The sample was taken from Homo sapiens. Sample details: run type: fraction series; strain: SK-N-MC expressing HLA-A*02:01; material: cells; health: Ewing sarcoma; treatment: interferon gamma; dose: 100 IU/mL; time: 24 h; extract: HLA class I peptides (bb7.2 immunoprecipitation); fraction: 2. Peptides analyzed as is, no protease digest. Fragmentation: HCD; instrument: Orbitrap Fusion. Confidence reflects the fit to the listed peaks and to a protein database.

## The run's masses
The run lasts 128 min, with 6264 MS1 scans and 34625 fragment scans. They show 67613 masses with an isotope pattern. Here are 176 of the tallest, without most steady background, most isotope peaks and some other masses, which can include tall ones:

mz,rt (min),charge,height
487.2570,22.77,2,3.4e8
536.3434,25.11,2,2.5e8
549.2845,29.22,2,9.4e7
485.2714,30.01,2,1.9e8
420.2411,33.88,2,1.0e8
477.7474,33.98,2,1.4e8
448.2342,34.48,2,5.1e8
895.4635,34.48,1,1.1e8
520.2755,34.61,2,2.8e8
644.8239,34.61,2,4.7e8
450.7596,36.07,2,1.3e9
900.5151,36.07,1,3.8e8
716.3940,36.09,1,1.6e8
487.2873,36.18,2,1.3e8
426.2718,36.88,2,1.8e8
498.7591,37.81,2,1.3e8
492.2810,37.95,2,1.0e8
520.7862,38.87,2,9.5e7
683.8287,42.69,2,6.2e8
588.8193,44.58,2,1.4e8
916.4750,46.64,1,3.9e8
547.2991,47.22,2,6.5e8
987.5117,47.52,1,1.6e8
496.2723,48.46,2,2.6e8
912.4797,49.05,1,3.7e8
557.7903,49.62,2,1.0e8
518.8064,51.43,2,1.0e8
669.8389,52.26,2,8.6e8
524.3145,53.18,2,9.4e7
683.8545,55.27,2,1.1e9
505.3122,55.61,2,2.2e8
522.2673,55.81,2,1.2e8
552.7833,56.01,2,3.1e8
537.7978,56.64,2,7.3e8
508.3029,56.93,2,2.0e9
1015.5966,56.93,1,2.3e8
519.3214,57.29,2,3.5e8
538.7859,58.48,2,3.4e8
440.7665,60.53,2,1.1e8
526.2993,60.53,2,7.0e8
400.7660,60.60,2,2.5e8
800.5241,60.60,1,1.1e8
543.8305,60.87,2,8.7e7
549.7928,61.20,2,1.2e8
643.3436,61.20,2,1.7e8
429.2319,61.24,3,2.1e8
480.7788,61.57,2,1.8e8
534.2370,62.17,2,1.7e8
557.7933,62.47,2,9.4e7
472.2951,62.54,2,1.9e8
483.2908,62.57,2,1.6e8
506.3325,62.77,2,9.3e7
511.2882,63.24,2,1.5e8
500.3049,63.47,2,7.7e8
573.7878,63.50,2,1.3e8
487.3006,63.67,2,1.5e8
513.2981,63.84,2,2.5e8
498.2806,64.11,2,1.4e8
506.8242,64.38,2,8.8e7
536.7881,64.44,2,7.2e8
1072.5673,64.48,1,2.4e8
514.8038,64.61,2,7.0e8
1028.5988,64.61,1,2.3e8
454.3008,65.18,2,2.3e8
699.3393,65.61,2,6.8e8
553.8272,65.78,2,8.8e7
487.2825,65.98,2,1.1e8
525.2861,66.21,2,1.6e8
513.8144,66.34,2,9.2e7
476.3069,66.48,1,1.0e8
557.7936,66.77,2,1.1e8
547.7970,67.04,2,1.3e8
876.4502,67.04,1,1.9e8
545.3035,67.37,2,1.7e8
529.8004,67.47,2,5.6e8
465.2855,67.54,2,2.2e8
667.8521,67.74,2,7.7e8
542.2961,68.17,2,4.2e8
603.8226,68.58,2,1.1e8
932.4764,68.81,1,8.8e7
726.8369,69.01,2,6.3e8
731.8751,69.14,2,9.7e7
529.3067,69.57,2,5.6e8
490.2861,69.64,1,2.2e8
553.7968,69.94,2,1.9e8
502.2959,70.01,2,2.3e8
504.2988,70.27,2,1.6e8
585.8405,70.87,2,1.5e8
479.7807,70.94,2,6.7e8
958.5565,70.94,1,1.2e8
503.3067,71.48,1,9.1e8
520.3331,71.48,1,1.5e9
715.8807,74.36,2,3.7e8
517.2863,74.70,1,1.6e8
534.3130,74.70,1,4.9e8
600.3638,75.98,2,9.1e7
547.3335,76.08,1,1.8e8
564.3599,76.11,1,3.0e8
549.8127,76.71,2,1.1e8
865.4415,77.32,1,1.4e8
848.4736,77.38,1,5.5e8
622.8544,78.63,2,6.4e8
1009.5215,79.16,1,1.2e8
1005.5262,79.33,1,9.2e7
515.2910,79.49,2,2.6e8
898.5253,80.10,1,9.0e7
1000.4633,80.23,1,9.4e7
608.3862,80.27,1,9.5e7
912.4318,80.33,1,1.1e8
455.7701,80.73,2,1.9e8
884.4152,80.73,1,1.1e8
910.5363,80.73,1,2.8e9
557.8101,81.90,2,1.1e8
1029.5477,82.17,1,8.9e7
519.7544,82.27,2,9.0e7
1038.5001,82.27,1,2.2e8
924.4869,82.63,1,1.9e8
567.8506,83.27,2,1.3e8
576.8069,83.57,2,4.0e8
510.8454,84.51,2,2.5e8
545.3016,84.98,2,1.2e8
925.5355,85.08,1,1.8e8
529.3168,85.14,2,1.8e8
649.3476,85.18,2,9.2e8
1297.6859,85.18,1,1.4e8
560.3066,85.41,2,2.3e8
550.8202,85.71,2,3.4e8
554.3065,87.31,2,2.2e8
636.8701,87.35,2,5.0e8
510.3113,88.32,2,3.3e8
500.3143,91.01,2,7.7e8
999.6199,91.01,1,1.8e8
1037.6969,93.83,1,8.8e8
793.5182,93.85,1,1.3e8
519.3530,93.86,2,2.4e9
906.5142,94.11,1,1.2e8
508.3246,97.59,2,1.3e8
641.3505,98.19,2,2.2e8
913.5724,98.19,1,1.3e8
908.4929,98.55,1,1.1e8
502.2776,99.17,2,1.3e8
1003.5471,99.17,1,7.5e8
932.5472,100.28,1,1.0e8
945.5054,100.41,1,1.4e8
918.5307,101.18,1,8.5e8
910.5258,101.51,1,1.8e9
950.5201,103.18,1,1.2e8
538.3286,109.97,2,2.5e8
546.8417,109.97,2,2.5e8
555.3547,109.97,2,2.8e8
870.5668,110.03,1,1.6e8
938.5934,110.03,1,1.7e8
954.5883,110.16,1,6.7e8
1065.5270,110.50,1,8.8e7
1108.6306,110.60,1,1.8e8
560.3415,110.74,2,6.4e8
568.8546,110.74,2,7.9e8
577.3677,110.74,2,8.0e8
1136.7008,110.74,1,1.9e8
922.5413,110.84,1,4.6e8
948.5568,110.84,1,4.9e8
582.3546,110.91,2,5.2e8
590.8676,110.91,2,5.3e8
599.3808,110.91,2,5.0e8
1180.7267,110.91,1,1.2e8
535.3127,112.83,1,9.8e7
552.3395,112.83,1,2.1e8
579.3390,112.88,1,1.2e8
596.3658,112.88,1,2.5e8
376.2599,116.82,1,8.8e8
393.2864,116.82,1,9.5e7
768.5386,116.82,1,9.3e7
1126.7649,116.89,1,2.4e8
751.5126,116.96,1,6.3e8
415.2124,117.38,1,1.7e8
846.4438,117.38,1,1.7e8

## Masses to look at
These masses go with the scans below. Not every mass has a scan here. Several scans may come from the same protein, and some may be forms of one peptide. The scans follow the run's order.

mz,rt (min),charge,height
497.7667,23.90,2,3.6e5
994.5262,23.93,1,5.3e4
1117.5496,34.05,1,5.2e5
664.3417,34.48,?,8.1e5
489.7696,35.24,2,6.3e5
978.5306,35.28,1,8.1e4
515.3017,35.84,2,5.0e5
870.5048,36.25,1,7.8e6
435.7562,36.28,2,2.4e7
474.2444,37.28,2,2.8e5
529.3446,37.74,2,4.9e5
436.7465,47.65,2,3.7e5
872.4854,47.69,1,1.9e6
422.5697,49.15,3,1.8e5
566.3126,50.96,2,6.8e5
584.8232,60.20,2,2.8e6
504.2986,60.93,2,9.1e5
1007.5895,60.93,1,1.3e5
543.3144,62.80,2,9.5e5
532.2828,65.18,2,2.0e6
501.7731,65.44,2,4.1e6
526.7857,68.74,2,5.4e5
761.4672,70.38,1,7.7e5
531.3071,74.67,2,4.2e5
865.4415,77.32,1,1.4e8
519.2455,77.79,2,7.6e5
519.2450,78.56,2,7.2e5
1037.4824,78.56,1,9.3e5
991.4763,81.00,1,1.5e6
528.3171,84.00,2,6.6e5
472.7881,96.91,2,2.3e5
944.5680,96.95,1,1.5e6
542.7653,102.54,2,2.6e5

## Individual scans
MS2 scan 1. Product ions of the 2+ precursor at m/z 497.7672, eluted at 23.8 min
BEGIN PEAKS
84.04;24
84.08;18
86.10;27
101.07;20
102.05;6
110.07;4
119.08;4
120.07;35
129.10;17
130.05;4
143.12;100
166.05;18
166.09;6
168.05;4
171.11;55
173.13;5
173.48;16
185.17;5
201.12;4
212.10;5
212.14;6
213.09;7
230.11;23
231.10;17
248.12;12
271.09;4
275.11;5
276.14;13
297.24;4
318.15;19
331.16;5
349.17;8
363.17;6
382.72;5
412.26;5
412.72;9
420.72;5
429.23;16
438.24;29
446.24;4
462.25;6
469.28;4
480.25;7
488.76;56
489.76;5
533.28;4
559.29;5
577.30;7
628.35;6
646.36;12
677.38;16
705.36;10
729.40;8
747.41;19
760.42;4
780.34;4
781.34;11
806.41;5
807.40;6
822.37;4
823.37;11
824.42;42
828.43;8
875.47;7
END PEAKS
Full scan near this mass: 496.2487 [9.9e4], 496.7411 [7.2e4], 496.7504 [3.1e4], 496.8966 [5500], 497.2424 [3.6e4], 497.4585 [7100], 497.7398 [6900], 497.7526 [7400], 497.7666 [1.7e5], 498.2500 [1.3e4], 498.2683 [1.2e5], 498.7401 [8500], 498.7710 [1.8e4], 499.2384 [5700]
What each peak is: y1 120.07; y2 248.12; y3 349.17; y6 677.38; y7 824.42; y7 2+ 412.72; b2 171.11; b3 318.15; b4 446.24; b5 533.28; b6 646.36; b7 747.41; b8 875.47; b8 2+ 438.24; y1-H2O 102.05; y2-H2O 230.11; y2-NH3 231.10; y3-H2O 331.16; y7-CH4SO 760.42; y7-H2O 806.41; y7-NH3 807.40; b5-CH4SO 469.28; b6-H2O 628.35; b7-H2O 729.40; b8-H2O 2+ 429.23; a2 143.12; precursor-H2O 2+ 488.76; SL-CO internal 173.13; SL internal 201.12; M[Oxidation]K internal 276.14; M[Oxidation]KS internal 363.17; immonium Q-NH3 84.04; immonium K-NH3 84.08; immonium L/I 86.10; immonium Q 101.07
Proposed sequence: AVM[Oxidation]KSLTQT
Estimated probability: 0.99

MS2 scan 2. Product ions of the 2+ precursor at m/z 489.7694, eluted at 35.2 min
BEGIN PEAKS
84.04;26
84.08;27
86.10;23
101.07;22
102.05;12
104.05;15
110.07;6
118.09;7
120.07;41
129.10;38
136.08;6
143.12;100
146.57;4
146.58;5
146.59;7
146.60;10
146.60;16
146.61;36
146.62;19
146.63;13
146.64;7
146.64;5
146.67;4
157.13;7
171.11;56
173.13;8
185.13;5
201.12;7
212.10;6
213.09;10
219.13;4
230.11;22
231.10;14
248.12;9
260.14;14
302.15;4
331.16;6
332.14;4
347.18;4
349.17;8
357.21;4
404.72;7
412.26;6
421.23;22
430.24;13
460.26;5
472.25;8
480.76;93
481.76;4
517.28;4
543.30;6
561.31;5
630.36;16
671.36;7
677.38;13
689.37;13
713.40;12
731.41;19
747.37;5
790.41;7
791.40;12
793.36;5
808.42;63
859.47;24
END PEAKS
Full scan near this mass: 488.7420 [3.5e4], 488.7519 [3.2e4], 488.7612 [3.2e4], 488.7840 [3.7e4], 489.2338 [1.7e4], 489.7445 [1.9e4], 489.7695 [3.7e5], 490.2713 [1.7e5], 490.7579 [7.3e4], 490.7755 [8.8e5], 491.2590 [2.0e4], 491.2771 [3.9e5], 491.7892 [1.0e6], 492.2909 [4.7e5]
Against scan 1, this peptide measures about 16.00 Da lighter. Recurring here: that scan's b2, y1, y2, y3 and y6. Shifted by that mass: that scan's b3 to 302.15, b5 to 517.28, b6 to 630.36, b7 to 731.41, b8 to 859.47.
What each peak is: y1 120.07; y2 248.12; y3 349.17; y6 677.38; y7 808.42; y7 2+ 404.72; b2 171.11; b3 302.15; b5 517.28; b6 630.36; b7 731.41; b8 859.47; y1-H2O 102.05; y2-H2O 230.11; y2-NH3 231.10; y3-H2O 331.16; y3-NH3 332.14; y7-H2O 790.41; y7-NH3 791.40; b7-H2O 713.40; b8-H2O 2+ 421.23; a2 143.12; precursor-H2O 2+ 480.76; SL-CO internal 173.13; SL internal 201.12; MK internal 260.14; MKS internal 347.18; MKSL internal 460.26; immonium Q-NH3 84.04; immonium K-NH3 84.08; immonium L/I 86.10; immonium Q 101.07; immonium M 104.05
Proposed sequence: AVMKSLTQT
Estimated probability: 0.99

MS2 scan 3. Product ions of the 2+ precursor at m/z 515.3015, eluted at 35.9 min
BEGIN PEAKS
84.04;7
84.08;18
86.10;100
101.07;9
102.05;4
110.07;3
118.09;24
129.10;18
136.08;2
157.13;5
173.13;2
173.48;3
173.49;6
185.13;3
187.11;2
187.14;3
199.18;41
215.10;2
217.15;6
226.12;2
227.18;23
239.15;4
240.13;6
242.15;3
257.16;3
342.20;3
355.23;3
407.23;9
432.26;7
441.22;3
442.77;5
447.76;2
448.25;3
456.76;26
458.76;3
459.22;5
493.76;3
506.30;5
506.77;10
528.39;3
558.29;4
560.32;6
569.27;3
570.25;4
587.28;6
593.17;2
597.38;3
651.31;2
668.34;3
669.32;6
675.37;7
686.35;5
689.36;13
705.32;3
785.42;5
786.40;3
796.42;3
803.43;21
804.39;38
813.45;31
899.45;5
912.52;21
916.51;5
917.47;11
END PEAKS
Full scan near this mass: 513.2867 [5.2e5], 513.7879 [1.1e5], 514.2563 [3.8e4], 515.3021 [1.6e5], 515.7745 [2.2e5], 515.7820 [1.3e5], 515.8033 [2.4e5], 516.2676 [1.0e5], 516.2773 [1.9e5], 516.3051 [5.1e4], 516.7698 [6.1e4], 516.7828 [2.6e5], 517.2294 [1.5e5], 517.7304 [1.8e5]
What each peak is: y1 118.09; y2 217.15; y6 675.37; y7 803.43; y8 916.51; y8 2+ 458.76; b2 227.18; b3 355.23; b5 597.38; b7 813.45; b7 2+ 407.23; b8 912.52; b8 2+ 456.76; y7-H2O 785.42; y7-NH3 786.40; b7-NH3 796.42; b8-H2O 2+ 447.76; b8-NH3 2+ 448.25; a2 199.18; precursor-H2O 2+ 506.30; DV-CO internal 187.11; DV internal 215.10; LQ internal 242.15; QK internal 257.16; KNTD internal 459.22; immonium Q-NH3 84.04; immonium K-NH3 84.08; immonium L/I 86.10; immonium Q 101.07
Proposed sequence: ILQKNTDVV
Estimated probability: 0.99
Looks chimeric with: ILDEQGRTV (2+), giving b3 342.20; y4 432.26; y5 560.32; y6 689.36; y7 804.39; y8 917.47

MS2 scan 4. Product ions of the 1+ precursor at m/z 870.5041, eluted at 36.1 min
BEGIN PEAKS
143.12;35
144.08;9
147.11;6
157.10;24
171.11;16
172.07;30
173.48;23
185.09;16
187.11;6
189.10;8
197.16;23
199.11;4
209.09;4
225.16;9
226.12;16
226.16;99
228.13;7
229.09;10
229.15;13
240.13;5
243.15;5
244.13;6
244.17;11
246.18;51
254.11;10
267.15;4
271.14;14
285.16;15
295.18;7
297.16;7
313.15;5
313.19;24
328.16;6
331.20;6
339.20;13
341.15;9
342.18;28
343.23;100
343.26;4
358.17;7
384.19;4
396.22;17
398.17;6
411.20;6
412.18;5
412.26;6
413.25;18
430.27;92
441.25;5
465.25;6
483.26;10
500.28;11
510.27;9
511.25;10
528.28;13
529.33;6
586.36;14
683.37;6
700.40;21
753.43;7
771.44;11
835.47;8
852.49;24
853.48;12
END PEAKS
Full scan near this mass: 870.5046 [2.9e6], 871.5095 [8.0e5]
What each peak is: y2 246.18; y3 343.23; y4 430.27; y5 529.33; y6 586.36; y7 700.40; b2 171.11; b3 285.16; b4 342.18; b5 441.25; b6 528.28; b8 753.43; y4-H2O 412.26; y7-NH3 683.37; b6-H2O 510.27; b6-NH3 511.25; a2 143.12; a5 413.25; a6 500.28; precursor-H2O 852.49; precursor-NH3 853.48; NG-CO internal 144.08; GV internal 157.10; NG internal 172.07; SP internal 185.09; VS internal 187.11; GVS-H2O internal 226.12; PK internal 226.16; IN internal 228.13; GVS internal 244.13; NGV internal 271.14; SPK-H2O internal 295.18; SPK internal 313.19; NGVS internal 358.17
Proposed sequence: GINGVSPKV
Estimated probability: 0.99

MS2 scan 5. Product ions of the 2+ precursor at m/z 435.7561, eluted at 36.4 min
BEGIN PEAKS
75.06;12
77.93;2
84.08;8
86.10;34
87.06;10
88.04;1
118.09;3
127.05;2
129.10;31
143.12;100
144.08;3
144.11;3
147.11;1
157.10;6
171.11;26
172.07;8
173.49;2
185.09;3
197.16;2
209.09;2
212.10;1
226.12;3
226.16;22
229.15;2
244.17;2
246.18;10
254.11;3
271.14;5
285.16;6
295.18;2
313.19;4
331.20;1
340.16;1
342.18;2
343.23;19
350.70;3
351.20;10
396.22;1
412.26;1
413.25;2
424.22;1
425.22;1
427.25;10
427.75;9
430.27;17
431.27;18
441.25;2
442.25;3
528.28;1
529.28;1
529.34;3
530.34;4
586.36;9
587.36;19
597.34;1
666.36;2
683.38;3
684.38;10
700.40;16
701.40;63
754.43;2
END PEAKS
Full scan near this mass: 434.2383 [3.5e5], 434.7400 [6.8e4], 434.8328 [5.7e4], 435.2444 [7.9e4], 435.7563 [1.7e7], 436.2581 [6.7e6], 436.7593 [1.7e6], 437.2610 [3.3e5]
The same neutral mass as scan 4, at another charge and at about the same time. Shared peaks include scan 4's b5, b6, y2, y3, y4, y5, y6 and y7.
What each peak is: y1 118.09; y2 246.18; y3 343.23; y4 430.27; y5 529.34; y6 586.36; y7 700.40; y7 2+ 350.70; b2 171.11; b3 285.16; b4 342.18; b5 441.25; b6 528.28; y2-NH3 229.15; y4-H2O 412.26; y7-NH3 683.38; b5-NH3 424.22; a2 143.12; a5 413.25; GV-CO internal 129.10; NG-CO internal 144.08; GV internal 157.10; NG internal 172.07; SP internal 185.09; PK internal 226.16; NGV internal 271.14; SPK-H2O internal 295.18; SPK internal 313.19; immonium K-NH3 84.08; immonium L/I 86.10; immonium N 87.06
Proposed sequence: GINGVSPKV
Estimated probability: 0.99

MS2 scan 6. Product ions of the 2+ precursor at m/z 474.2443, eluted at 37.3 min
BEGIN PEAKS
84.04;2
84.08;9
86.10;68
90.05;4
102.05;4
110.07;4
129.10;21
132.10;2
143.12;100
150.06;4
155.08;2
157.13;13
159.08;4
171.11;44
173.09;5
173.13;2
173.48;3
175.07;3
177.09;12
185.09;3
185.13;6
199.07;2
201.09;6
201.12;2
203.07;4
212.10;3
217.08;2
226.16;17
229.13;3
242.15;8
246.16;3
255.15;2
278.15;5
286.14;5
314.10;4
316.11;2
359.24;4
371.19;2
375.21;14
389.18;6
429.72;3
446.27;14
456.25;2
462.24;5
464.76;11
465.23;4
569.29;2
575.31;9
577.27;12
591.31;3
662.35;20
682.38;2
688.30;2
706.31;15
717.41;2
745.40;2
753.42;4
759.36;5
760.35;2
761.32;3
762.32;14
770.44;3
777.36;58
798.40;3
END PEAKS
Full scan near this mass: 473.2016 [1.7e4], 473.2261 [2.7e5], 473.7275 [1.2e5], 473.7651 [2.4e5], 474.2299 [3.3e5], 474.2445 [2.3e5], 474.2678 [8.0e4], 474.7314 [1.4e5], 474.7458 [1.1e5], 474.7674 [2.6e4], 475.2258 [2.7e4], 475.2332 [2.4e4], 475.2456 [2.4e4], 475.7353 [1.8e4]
What each peak is: y1 90.05; y2 246.16; y3 359.24; y4 446.27; y5 575.31; y6 662.35; b2 171.11; b3 286.14; b8 2+ 429.72; y2-NH3 229.13; y7-H2O 759.36; y7-NH3 760.35; a2 143.12; SI-CO internal 173.13; DS-CO internal 175.07; SE-H2O internal 199.07; SI internal 201.12; DS internal 203.07; SE internal 217.08; immonium E-H2O 84.04; immonium L/I 86.10; immonium E 102.05
Proposed sequence: GLDSESIRA
Estimated probability: 0.99
Looks chimeric with: GLAEDSPKM (2+), giving y1 150.06; b3 242.15; y2 278.15; b4 371.19; y3 375.21; y4 462.24; y5 577.27; y6 706.31; b8 798.40

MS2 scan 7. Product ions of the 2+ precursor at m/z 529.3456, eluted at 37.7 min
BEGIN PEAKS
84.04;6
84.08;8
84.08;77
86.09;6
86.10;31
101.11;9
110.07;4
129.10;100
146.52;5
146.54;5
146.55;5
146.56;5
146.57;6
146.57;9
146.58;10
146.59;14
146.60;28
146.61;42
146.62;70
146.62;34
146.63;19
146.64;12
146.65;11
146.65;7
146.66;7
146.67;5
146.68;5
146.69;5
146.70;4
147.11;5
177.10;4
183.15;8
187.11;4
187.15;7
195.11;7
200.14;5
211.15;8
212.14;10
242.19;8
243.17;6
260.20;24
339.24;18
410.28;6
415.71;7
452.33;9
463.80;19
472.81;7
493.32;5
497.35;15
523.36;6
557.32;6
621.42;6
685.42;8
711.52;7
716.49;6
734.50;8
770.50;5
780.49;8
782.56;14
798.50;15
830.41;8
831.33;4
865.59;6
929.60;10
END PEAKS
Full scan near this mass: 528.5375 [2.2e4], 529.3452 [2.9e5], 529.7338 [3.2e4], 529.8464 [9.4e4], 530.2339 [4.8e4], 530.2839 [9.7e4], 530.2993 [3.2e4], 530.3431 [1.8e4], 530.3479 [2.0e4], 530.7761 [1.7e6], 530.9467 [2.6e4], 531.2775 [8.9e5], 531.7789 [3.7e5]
What each peak is: y2 260.20; y6 711.52; y7 782.56; y8 929.60; b5 557.32; b6 685.42; b7 798.50; b8 2+ 463.80; y2-H2O 242.19; y2-NH3 243.17; y8-CH4SO 865.59; b2-CH4SO 212.14; b5-CH4SO 493.32; b6-CH4SO 621.42; b7-CH4SO 734.50; b7-H2O 780.49; a1 101.11; a7 770.50; precursor-CH4SO 2+ 497.35; immonium K-NH3 84.08; immonium L/I 86.10
Proposed sequence: KM[Oxidation]APLKIKL
Estimated probability: 0.99

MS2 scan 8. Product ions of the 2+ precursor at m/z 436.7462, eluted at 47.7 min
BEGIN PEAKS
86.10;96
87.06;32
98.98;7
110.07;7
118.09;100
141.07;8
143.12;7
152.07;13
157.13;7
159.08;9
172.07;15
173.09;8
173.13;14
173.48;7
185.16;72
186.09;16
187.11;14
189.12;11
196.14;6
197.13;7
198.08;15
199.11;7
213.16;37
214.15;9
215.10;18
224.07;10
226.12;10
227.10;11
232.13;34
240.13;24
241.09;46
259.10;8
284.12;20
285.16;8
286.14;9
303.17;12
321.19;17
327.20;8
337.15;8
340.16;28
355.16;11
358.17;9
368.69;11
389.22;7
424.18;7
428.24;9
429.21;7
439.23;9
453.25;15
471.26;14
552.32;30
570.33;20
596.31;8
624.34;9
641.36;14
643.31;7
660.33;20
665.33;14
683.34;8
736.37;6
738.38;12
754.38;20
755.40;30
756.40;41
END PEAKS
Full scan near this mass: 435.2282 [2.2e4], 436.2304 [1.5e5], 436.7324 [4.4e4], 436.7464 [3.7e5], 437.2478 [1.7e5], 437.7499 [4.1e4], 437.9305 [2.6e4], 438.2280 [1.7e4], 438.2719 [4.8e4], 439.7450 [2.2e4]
What each peak is: y1 118.09; y2 232.13; y3 303.17; y7 660.33; b2 213.16; b3 327.20; b5 471.26; b6 570.33; b7 641.36; b8 755.40; y2-NH3 215.10; y3-H2O 285.16; y3-NH3 286.14; y7-NH3 643.31; y8-NH3 756.40; b5-H2O 453.25; b6-H2O 552.32; b7-NH3 624.34; b8-NH3 738.38; a2 185.16; precursor-NH3 2+ 428.24; NG internal 172.07; AN internal 186.09; SV internal 187.11; NGS-H2O internal 241.09; NGS internal 259.10; NGSV internal 358.17; immonium L/I 86.10; immonium N 87.06
Proposed sequence: VINGSVANV
Estimated probability: 0.99

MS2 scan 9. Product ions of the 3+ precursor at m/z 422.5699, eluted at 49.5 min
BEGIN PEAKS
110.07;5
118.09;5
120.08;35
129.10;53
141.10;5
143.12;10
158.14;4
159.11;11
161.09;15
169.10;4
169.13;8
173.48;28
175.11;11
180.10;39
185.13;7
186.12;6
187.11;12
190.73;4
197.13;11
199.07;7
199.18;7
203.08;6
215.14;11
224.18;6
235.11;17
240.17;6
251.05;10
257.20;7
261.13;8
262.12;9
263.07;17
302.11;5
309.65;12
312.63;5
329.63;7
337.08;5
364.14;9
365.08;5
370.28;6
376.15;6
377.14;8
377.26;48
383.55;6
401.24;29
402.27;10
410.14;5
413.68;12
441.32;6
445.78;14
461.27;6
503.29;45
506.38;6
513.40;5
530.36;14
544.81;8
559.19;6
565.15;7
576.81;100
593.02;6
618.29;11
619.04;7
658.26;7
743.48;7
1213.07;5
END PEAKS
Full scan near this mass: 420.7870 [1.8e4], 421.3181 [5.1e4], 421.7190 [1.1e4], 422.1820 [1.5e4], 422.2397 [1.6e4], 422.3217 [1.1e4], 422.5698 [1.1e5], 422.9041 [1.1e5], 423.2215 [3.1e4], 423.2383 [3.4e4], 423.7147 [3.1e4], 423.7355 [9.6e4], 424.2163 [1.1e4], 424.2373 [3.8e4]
What each peak is: y2 161.09; y4 402.27; y5 530.36; y7 743.48; y8 2+ 445.78; y9 2+ 503.29; y10 2+ 576.81; b2 261.13; b3 376.15; y10-CH4SO 2+ 544.81; b2-CH4SO 197.13; precursor-CH4SO 3+ 401.24; KKL internal 370.28; DFN internal 377.14; M[Oxidation]DF internal 410.14; KKLA internal 441.32; immonium F 120.08
Proposed sequence: IM[Oxidation]DFNVKKLAA
Estimated probability: 0.99

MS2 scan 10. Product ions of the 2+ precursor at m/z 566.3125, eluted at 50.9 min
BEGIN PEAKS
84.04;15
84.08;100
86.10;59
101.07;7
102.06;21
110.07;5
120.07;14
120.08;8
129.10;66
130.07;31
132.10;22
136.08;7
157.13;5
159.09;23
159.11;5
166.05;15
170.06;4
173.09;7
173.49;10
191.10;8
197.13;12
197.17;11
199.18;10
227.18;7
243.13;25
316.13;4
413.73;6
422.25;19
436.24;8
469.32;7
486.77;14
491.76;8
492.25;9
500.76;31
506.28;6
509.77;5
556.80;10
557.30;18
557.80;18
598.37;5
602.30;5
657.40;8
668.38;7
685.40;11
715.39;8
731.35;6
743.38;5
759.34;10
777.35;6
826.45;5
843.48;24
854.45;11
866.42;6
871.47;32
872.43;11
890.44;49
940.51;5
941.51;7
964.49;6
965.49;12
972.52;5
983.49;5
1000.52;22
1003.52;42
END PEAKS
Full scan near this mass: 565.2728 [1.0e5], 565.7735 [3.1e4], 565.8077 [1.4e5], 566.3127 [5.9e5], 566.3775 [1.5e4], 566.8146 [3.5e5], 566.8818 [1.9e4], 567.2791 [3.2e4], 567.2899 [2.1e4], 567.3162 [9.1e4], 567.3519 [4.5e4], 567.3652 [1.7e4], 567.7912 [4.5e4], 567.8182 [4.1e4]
What each peak is: y1 132.10; y7 890.44; y8 1003.52; b4 469.32; b5 598.37; b6 685.40; b7 871.47; b7 2+ 436.24; b8 1000.52; b8 2+ 500.76; y2-H2O 243.13; y7-H2O 872.43; b6-NH3 668.38; b7-NH3 854.45; b8-NH3 983.49; b8-H2O 2+ 491.76; b8-NH3 2+ 492.25; a6 657.40; a7 843.48; a8 972.52; precursor-H2O 2+ 557.30; precursor-NH3 2+ 557.80; WE internal 316.13; immonium E-H2O 84.04; immonium K-NH3 84.08; immonium L/I 86.10; immonium E 102.06; immonium W 159.09
Proposed sequence: KLARESWEL
Estimated probability: 0.99

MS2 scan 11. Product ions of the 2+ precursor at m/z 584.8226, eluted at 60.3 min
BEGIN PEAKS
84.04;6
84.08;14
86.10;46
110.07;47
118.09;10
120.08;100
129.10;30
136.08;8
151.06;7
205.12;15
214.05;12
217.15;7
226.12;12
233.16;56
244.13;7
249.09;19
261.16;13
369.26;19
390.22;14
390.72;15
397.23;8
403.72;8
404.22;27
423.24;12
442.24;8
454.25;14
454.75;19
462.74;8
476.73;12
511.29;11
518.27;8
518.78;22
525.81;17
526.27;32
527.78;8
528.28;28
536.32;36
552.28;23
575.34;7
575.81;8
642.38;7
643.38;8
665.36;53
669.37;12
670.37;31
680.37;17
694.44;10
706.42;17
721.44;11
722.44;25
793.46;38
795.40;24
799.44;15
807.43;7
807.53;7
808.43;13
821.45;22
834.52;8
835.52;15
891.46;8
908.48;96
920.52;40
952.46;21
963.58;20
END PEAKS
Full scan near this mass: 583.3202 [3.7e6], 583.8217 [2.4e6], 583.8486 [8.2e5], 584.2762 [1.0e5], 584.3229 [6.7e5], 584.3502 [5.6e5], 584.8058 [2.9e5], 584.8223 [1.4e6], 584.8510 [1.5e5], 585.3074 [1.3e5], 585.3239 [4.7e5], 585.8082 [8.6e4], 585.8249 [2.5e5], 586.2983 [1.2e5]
What each peak is: y4 536.32; y5 665.36; y6 793.46; y6 2+ 397.23; y7 908.48; y7 2+ 454.75; y8 2+ 511.29; b2 261.16; y7-NH3 891.46; b4-NH3 2+ 244.13; a2 233.16; immonium E-H2O 84.04; immonium K-NH3 84.08; immonium L/I 86.10; immonium F 120.08
Proposed sequence: FLDKEFTRI
Estimated probability: 0.99

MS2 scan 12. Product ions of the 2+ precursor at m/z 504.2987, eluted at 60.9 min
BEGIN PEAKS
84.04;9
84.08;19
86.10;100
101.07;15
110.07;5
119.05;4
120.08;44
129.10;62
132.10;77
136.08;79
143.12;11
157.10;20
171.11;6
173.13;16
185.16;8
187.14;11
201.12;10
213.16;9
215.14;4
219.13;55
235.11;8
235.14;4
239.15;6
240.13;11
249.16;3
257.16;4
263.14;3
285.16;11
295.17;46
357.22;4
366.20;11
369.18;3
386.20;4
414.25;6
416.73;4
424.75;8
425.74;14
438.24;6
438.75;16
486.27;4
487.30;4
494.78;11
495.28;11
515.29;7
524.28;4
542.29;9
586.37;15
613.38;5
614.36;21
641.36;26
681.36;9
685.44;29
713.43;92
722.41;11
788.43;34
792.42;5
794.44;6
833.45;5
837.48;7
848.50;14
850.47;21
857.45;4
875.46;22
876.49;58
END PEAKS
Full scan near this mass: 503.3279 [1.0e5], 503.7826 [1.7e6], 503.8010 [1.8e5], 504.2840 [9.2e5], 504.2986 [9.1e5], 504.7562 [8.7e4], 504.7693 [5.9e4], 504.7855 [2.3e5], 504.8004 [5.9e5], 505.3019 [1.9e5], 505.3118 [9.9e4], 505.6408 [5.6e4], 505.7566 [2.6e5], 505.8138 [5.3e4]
What each peak is: y1 132.10; y2 295.17; y7 837.48; b2 171.11; b4 414.25; b5 515.29; b6 614.36; b7 713.43; b7 2+ 357.22; b8 876.49; b8 2+ 438.75; b3-H2O 240.13; a2 143.12; a5 487.30; a6 586.37; a7 685.44; a8 848.50; LS-CO internal 173.13; LS internal 201.12; VY-CO internal 235.14; VY internal 263.14; immonium L/I 86.10; immonium Y 136.08
Proposed sequence: GLSRTVVYI
Estimated probability: 0.99
Looks chimeric with: GVQKEVFSL (2+), giving b2 157.10; y2 219.13; b3 285.16; y3 366.20; b5 542.29; b6 641.36; y6 722.41; b7 788.43; y7 850.47; b8 875.46

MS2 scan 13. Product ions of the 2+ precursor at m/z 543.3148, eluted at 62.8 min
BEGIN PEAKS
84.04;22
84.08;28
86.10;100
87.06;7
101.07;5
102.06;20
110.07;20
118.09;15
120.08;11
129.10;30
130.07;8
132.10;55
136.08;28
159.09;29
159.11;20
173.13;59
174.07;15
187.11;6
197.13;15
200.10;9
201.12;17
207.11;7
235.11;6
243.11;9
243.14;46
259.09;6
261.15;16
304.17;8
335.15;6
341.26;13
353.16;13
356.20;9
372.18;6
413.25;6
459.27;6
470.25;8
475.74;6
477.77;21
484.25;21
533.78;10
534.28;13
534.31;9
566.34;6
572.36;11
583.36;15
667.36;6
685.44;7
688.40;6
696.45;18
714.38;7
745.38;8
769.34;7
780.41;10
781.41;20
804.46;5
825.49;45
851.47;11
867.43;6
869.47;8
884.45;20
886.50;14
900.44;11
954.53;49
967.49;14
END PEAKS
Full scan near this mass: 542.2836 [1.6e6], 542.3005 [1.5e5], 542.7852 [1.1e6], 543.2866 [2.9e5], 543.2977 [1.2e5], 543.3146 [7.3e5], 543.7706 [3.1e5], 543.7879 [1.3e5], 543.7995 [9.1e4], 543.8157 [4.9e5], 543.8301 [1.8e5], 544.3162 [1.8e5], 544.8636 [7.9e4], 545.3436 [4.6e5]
What each peak is: y1 132.10; y2 261.15; y6 745.38; b3 341.26; b5 583.36; b6 696.45; b7 825.49; b7 2+ 413.25; b8 954.53; b8 2+ 477.77; y2-H2O 243.14; y3-H2O 372.18; b5-NH3 566.34; precursor-H2O 2+ 534.31; LNQ internal 356.20; immonium E-H2O 84.04; immonium K-NH3 84.08; immonium L/I 86.10; immonium N 87.06; immonium Q 101.07; immonium E 102.06
Proposed sequence: KVLNQLEEL
Estimated probability: 0.99

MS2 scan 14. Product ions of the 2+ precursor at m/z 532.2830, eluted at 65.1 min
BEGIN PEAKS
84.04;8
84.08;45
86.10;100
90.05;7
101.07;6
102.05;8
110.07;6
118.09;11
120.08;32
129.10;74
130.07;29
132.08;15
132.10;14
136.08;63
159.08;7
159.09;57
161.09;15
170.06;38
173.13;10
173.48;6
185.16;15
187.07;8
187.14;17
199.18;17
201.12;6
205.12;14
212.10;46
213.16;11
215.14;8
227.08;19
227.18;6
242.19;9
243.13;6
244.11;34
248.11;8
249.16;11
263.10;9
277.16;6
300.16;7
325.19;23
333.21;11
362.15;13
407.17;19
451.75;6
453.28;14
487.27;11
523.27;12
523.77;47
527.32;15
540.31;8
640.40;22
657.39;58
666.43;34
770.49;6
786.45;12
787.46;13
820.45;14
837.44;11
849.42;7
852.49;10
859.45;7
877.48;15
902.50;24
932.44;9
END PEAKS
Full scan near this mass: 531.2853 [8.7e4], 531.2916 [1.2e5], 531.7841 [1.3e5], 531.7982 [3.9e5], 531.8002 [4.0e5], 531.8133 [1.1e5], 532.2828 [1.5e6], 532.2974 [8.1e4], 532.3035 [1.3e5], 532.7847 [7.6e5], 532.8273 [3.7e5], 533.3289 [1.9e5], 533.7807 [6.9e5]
What each peak is: y1 118.09; y2 205.12; y3 333.21; y6 657.39; y7 820.45; y8 877.48; b2 244.11; b3 407.17; b7 859.45; y4-NH3 2+ 215.14; precursor-H2O 2+ 523.27; precursor-NH3 2+ 523.77; PNL internal 325.19; PNLK internal 453.28; PNLKS internal 540.31; immonium K-NH3 84.08; immonium L/I 86.10; immonium Y 136.08; immonium W 159.09
Proposed sequence: WGYPNLKSV
Estimated probability: 0.99

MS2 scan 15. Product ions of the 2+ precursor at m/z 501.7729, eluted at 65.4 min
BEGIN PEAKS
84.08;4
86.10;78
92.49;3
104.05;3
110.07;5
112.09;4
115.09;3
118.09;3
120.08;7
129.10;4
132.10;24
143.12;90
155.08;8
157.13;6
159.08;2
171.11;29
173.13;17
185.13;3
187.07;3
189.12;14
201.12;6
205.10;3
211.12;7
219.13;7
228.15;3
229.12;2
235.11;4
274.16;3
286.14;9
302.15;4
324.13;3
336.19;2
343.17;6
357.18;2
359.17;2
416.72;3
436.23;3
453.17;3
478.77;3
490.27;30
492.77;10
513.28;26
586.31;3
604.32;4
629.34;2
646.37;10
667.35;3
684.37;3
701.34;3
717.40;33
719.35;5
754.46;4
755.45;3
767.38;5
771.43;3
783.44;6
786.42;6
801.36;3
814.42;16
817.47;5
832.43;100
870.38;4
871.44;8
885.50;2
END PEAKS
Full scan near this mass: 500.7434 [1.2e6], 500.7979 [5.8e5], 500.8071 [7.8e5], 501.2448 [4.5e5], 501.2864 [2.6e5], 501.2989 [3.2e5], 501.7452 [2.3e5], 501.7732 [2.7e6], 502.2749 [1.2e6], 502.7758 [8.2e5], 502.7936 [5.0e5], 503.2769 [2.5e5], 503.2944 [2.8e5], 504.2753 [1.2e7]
What each peak is: y1 132.10; y2 189.12; y3 336.19; y5 490.27; y6 646.37; y7 717.40; y8 832.43; y8 2+ 416.72; b2 171.11; b3 286.14; b4 357.18; b5 513.28; b7 667.35; b8 814.42; b9 871.44; b9 2+ 436.23; y6-NH3 629.34; a2 143.12; a8 786.42; precursor-H2O 2+ 492.77; PG internal 155.08; DA-CO internal 159.08; DA internal 187.07; LD-CO internal 201.12; GF internal 205.10; AR internal 228.15; LD internal 229.12; PGF internal 302.15; DAR internal 343.17; PGFG internal 359.17; immonium L/I 86.10; immonium R-NH3 112.09; immonium F 120.08
Proposed sequence: GLDARPGFGL
Estimated probability: 0.99

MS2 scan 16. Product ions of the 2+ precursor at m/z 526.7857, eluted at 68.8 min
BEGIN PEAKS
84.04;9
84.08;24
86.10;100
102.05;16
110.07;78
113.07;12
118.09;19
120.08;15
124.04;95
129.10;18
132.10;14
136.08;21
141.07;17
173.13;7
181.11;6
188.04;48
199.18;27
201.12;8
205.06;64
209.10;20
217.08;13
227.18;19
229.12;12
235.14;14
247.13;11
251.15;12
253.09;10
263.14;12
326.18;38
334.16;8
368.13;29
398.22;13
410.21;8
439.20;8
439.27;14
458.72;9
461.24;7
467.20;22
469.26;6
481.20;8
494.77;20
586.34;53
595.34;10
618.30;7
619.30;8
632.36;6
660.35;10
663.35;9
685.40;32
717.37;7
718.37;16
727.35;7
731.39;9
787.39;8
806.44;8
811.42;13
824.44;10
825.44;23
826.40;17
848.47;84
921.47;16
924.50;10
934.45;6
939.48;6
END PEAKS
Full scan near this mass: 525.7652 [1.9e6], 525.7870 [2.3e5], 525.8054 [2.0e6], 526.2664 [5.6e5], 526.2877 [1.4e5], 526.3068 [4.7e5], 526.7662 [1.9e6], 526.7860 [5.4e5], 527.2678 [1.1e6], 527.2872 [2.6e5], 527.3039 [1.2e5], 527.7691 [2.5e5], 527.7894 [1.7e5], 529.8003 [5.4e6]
What each peak is: nothing assigned
Proposed sequence: no confident match
Part of the spectrum fits: GM[Oxidation]YVFLHAV (2+), giving y1 118.09; b2 205.06; y3 326.18; b3 368.13; y4 439.27; b4 467.20; y5 586.34; y6 685.40; b6 727.35; y7 848.47

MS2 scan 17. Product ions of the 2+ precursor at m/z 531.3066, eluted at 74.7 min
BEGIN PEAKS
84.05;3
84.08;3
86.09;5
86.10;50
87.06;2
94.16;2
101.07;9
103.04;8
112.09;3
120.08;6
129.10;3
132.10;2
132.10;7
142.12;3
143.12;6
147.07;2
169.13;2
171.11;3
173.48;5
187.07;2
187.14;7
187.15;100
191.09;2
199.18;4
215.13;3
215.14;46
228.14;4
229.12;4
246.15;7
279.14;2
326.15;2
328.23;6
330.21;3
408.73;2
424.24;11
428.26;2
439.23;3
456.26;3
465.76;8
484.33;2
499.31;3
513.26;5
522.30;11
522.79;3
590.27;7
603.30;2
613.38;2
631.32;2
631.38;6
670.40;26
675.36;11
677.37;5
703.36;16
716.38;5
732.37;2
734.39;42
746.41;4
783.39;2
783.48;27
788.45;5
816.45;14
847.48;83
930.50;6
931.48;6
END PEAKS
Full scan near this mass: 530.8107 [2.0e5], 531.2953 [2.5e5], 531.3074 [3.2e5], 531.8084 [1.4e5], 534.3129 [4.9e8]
What each peak is: y1 132.10; y2 279.14; y5 677.37; y6 734.39; y7 847.48; y7 2+ 424.24; b2 215.14; b3 328.23; b6 670.40; b7 783.48; b8 2+ 465.76; y4-CH4SO 484.33; y5-CH4SO 613.38; y6-H2O 716.38; a2 187.15; precursor-CH4SO 2+ 499.31; precursor-NH3 2+ 522.79; LG-CO internal 143.12; LG internal 171.11; GE internal 187.07; LGER internal 456.26; immonium E-H2O 84.05; immonium L/I 86.10; immonium R-NH3 112.09
Proposed sequence: TLLGERLM[Oxidation]L
Estimated probability: 0.99

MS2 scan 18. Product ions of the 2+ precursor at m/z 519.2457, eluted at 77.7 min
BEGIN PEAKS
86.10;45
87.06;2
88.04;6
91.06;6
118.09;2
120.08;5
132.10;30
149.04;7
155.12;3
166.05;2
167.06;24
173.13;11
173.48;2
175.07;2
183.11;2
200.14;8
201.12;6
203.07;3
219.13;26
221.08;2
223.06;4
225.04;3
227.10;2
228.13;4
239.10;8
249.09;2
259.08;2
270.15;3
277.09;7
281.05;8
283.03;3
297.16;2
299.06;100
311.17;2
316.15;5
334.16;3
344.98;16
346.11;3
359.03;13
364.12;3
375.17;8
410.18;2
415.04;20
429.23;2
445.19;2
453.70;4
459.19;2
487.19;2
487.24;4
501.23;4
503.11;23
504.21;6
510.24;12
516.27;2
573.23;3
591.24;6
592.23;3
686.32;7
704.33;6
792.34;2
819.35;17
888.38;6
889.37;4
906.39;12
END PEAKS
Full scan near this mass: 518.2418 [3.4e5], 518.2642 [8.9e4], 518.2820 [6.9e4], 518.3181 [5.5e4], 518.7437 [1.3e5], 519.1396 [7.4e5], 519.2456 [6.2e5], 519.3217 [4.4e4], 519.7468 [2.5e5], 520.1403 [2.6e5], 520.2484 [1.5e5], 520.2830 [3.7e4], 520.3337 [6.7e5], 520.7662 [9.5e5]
What each peak is: y1 132.10; y2 219.13; y3 334.16; b2 228.13; b3 375.17; b4 504.21; b5 591.24; b6 704.33; b7 819.35; b8 906.39; y2-H2O 201.12; y3-H2O 316.15; y4-H2O 429.23; y5-H2O 516.27; y7-H2O 792.34; b3-CH4SO 311.17; b4-NH3 487.19; b5-H2O 573.23; b6-H2O 686.32; b8-H2O 888.38; b8-NH3 889.37; a1 87.06; a2 200.14; precursor-H2O 2+ 510.24; DS-CO internal 175.07; DS internal 203.07; M[Oxidation]E-CO internal 249.09; M[Oxidation]E-H2O internal 259.08; M[Oxidation]E internal 277.09; M[Oxidation]ES-H2O internal 346.11; M[Oxidation]ES internal 364.12; ESLD internal 445.19; immonium L/I 86.10; immonium D 88.04
Proposed sequence: NLM[Oxidation]ESLDSL
Estimated probability: 0.99

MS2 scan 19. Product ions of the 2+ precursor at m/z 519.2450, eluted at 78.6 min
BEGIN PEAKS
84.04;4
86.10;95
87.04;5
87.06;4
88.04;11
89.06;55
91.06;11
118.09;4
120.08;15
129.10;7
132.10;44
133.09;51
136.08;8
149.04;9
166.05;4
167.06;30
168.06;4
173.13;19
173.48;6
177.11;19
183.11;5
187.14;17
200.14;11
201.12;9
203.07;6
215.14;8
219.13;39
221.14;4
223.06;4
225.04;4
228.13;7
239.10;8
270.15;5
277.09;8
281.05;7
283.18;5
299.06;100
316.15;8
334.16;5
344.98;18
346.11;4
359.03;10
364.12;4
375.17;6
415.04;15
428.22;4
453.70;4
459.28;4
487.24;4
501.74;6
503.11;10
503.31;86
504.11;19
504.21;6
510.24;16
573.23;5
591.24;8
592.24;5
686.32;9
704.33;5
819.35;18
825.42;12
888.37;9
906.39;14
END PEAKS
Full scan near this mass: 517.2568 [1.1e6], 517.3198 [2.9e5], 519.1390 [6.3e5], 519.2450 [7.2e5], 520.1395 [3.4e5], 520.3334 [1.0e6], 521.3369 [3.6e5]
Same precursor as scan 18. Shared peaks include that scan's b4, b5, b6, b7, b8, y1, y2 and y3.
What each peak is: y1 132.10; y2 219.13; y3 334.16; b2 228.13; b3 375.17; b4 504.21; b5 591.24; b6 704.33; b7 819.35; b8 906.39; y2-H2O 201.12; y3-H2O 316.15; b5-H2O 573.23; b6-H2O 686.32; b8-H2O 888.37; a1 87.06; a2 200.14; precursor-H2O 2+ 510.24; M[Oxidation]ES-H2O internal 346.11; M[Oxidation]ES internal 364.12; immonium E-H2O 84.04; immonium L/I 86.10; immonium D 88.04
Proposed sequence: NLM[Oxidation]ESLDSL
Estimated probability: 0.99

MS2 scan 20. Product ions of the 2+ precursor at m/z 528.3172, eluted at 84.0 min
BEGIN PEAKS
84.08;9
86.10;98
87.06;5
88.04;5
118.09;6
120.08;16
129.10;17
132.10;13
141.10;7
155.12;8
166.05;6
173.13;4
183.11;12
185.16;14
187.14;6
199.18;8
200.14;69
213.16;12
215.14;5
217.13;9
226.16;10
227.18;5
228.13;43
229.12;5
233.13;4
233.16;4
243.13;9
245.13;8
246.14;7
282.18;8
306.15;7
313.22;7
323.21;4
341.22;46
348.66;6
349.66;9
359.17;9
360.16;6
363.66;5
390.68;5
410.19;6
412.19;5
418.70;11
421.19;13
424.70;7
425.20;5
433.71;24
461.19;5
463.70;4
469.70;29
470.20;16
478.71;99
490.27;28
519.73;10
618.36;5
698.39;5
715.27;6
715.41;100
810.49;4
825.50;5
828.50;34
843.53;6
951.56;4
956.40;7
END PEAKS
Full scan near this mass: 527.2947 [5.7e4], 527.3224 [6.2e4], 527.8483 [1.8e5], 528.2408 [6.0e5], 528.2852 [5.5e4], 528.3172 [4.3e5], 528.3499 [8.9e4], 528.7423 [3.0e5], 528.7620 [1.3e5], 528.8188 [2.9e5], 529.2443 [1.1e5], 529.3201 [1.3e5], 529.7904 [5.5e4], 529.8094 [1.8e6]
What each peak is: y1 132.10; y2 246.14; y4 490.27; y5 618.36; y6 715.41; y7 828.50; b2 228.13; b3 341.22; b7 810.49; y2-NH3 229.12; y6-NH3 698.39; b3-H2O 323.21; a1 87.06; a2 200.14; a3 313.22; LL-CO internal 199.18; PF-CO internal 217.13; PK internal 226.16; LL internal 227.18; PF internal 245.13; PFN internal 359.17; immonium K-NH3 84.08; immonium L/I 86.10; immonium F 120.08
Proposed sequence: NLLPKPFNL
Estimated probability: 0.99

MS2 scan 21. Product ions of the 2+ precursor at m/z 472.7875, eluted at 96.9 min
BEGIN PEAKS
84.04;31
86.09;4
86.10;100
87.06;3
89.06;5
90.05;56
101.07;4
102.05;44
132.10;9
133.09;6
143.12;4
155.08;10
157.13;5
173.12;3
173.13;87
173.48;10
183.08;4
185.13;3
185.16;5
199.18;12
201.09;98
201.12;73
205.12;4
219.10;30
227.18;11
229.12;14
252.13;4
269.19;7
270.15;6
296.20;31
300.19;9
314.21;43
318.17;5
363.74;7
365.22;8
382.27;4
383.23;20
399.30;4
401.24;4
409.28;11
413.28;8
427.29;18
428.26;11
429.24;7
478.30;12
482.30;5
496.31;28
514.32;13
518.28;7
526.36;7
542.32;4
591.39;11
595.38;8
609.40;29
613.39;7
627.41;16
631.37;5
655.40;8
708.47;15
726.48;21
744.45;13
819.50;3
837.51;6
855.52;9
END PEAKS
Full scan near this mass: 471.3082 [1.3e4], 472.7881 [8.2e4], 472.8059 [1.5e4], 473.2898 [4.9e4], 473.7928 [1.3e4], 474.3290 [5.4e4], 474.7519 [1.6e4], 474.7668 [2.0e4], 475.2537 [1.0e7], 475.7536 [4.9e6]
What each peak is: y1 90.05; y2 219.10; y3 318.17; y5 518.28; y6 631.37; y7 744.45; b2 201.12; b3 314.21; b4 427.29; b5 514.32; b6 627.41; b7 726.48; b8 855.52; y2-H2O 201.09; b3-H2O 296.20; b4-H2O 409.28; b5-H2O 496.31; b6-H2O 609.40; b7-H2O 708.47; b8-H2O 837.51; a2 173.13; a4 399.30; II-CO internal 199.18; II internal 227.18; VE internal 229.12; SLV internal 300.19; ISLV internal 413.28; SLVE internal 429.24; immonium E-H2O 84.04; immonium L/I 86.10; immonium E 102.05
Proposed sequence: SIIISLVEA
Estimated probability: 0.99

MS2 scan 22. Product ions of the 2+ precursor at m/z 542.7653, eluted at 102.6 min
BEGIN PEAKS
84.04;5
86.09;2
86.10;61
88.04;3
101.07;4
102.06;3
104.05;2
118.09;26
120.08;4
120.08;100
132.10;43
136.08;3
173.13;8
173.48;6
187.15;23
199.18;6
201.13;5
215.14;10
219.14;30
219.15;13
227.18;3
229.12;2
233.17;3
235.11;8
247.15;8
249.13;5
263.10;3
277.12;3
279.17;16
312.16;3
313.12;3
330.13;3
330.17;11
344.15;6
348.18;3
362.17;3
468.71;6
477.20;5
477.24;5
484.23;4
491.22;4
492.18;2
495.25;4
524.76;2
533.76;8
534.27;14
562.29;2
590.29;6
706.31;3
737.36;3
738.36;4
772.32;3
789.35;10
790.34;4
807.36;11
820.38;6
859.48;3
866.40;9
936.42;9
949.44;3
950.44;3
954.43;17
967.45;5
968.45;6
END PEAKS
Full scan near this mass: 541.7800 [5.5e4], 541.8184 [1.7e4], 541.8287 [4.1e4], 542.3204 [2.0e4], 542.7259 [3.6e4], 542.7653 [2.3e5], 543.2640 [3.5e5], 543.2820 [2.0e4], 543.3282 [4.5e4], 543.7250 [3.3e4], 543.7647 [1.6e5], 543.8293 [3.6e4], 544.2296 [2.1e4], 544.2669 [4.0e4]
What each peak is: y1 118.09; y2 219.14; y3 348.18; y4 495.25; b2 247.15; b3 362.17; b4 477.20; b5 590.29; b6 737.36; b7 866.40; b8 967.45; y2-H2O 201.13; y3-H2O 330.17; y4-H2O 477.24; y7-H2O 820.38; b8-H2O 949.44; a2 219.15; a5 562.29; precursor-H2O 2+ 533.76; DL internal 229.12; FE-CO internal 249.13; FE internal 277.12; VDD internal 330.13; DDL internal 344.15; DDLF internal 491.22; immonium E-H2O 84.04; immonium L/I 86.10; immonium D 88.04; immonium E 102.06; immonium F 120.08; b8-H2O M+1 950.44; b8 M+1 968.45
Proposed sequence: FVDDLFETV
Estimated probability: 0.99

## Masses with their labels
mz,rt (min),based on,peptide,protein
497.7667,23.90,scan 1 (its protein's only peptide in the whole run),AVM[Oxidation]KSLTQT,DNTTIP2 (rests on one peptide)
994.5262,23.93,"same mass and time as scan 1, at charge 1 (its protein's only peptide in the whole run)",AVM[Oxidation]KSLTQT,DNTTIP2 (rests on one peptide)
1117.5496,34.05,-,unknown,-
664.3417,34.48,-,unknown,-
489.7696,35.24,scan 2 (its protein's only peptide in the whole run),AVMKSLTQT,DNTTIP2 (rests on one peptide)
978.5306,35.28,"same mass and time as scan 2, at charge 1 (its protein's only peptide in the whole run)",AVMKSLTQT,DNTTIP2 (rests on one peptide)
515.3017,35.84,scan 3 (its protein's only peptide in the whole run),ILQKNTDVV,HDGFL2 (rests on one peptide)
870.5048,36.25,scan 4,GINGVSPKV,RPL7
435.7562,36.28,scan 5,GINGVSPKV,RPL7
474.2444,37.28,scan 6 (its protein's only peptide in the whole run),GLDSESIRA,ZC3H7B (rests on one peptide)
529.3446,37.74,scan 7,KM[Oxidation]APLKIKL,CHD3
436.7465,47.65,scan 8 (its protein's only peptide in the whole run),VINGSVANV,ACOT1 (or a close relative) (rests on one peptide)
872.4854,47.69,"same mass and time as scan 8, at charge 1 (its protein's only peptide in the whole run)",VINGSVANV,ACOT1 (or a close relative) (rests on one peptide)
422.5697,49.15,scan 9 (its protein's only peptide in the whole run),IM[Oxidation]DFNVKKLAA,SH3GLB1 (rests on one peptide)
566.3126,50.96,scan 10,KLARESWEL,INTS10
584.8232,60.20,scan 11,FLDKEFTRI,INTS10
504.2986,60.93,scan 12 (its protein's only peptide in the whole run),GLSRTVVYI,GAPVD1 (rests on one peptide)
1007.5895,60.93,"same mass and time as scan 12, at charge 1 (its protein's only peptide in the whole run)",GLSRTVVYI,GAPVD1 (rests on one peptide)
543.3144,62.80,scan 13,KVLNQLEEL,CHD3 (or a close relative)
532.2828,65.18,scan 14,WGYPNLKSV,RPL7
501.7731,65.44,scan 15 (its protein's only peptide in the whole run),GLDARPGFGL,ZBTB39 (rests on one peptide)
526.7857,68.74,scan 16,unknown,-
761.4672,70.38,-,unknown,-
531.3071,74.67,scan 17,TLLGERLM[Oxidation]L,NBEA
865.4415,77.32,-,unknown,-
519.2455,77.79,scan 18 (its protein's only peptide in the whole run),NLM[Oxidation]ESLDSL,ARMH3 (rests on one peptide)
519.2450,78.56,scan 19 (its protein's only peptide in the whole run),NLM[Oxidation]ESLDSL,ARMH3 (rests on one peptide)
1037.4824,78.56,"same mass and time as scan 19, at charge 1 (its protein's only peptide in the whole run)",NLM[Oxidation]ESLDSL,ARMH3 (rests on one peptide)
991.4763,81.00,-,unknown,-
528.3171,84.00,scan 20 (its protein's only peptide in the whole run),NLLPKPFNL,TENM1 (rests on one peptide)
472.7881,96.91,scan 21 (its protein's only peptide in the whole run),SIIISLVEA,FEM1B (rests on one peptide)
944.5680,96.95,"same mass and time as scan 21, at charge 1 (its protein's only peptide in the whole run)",SIIISLVEA,FEM1B (rests on one peptide)
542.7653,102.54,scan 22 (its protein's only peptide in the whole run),FVDDLFETV,PLXNA3 (rests on one peptide)

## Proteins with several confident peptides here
- Scans 4, 5 and 14: 2 peptides of Large ribosomal subunit protein uL30 (RPL7, P18124). These scans cover residues 97-105 and 142-150 of its 248 residues.
- Scans 7 and 13: 2 peptides of Chromodomain-helicase-DNA-binding protein 3 (CHD3, Q12873). These scans cover residues 288-296 and 1863-1871 of its 2000 residues. 1 of the peptides could also come from a close relative.
- Scans 10 and 11: 2 peptides of Integrator complex subunit 10 (INTS10, Q9NVR2). These scans cover residues 414-422 and 428-436 of its 710 residues.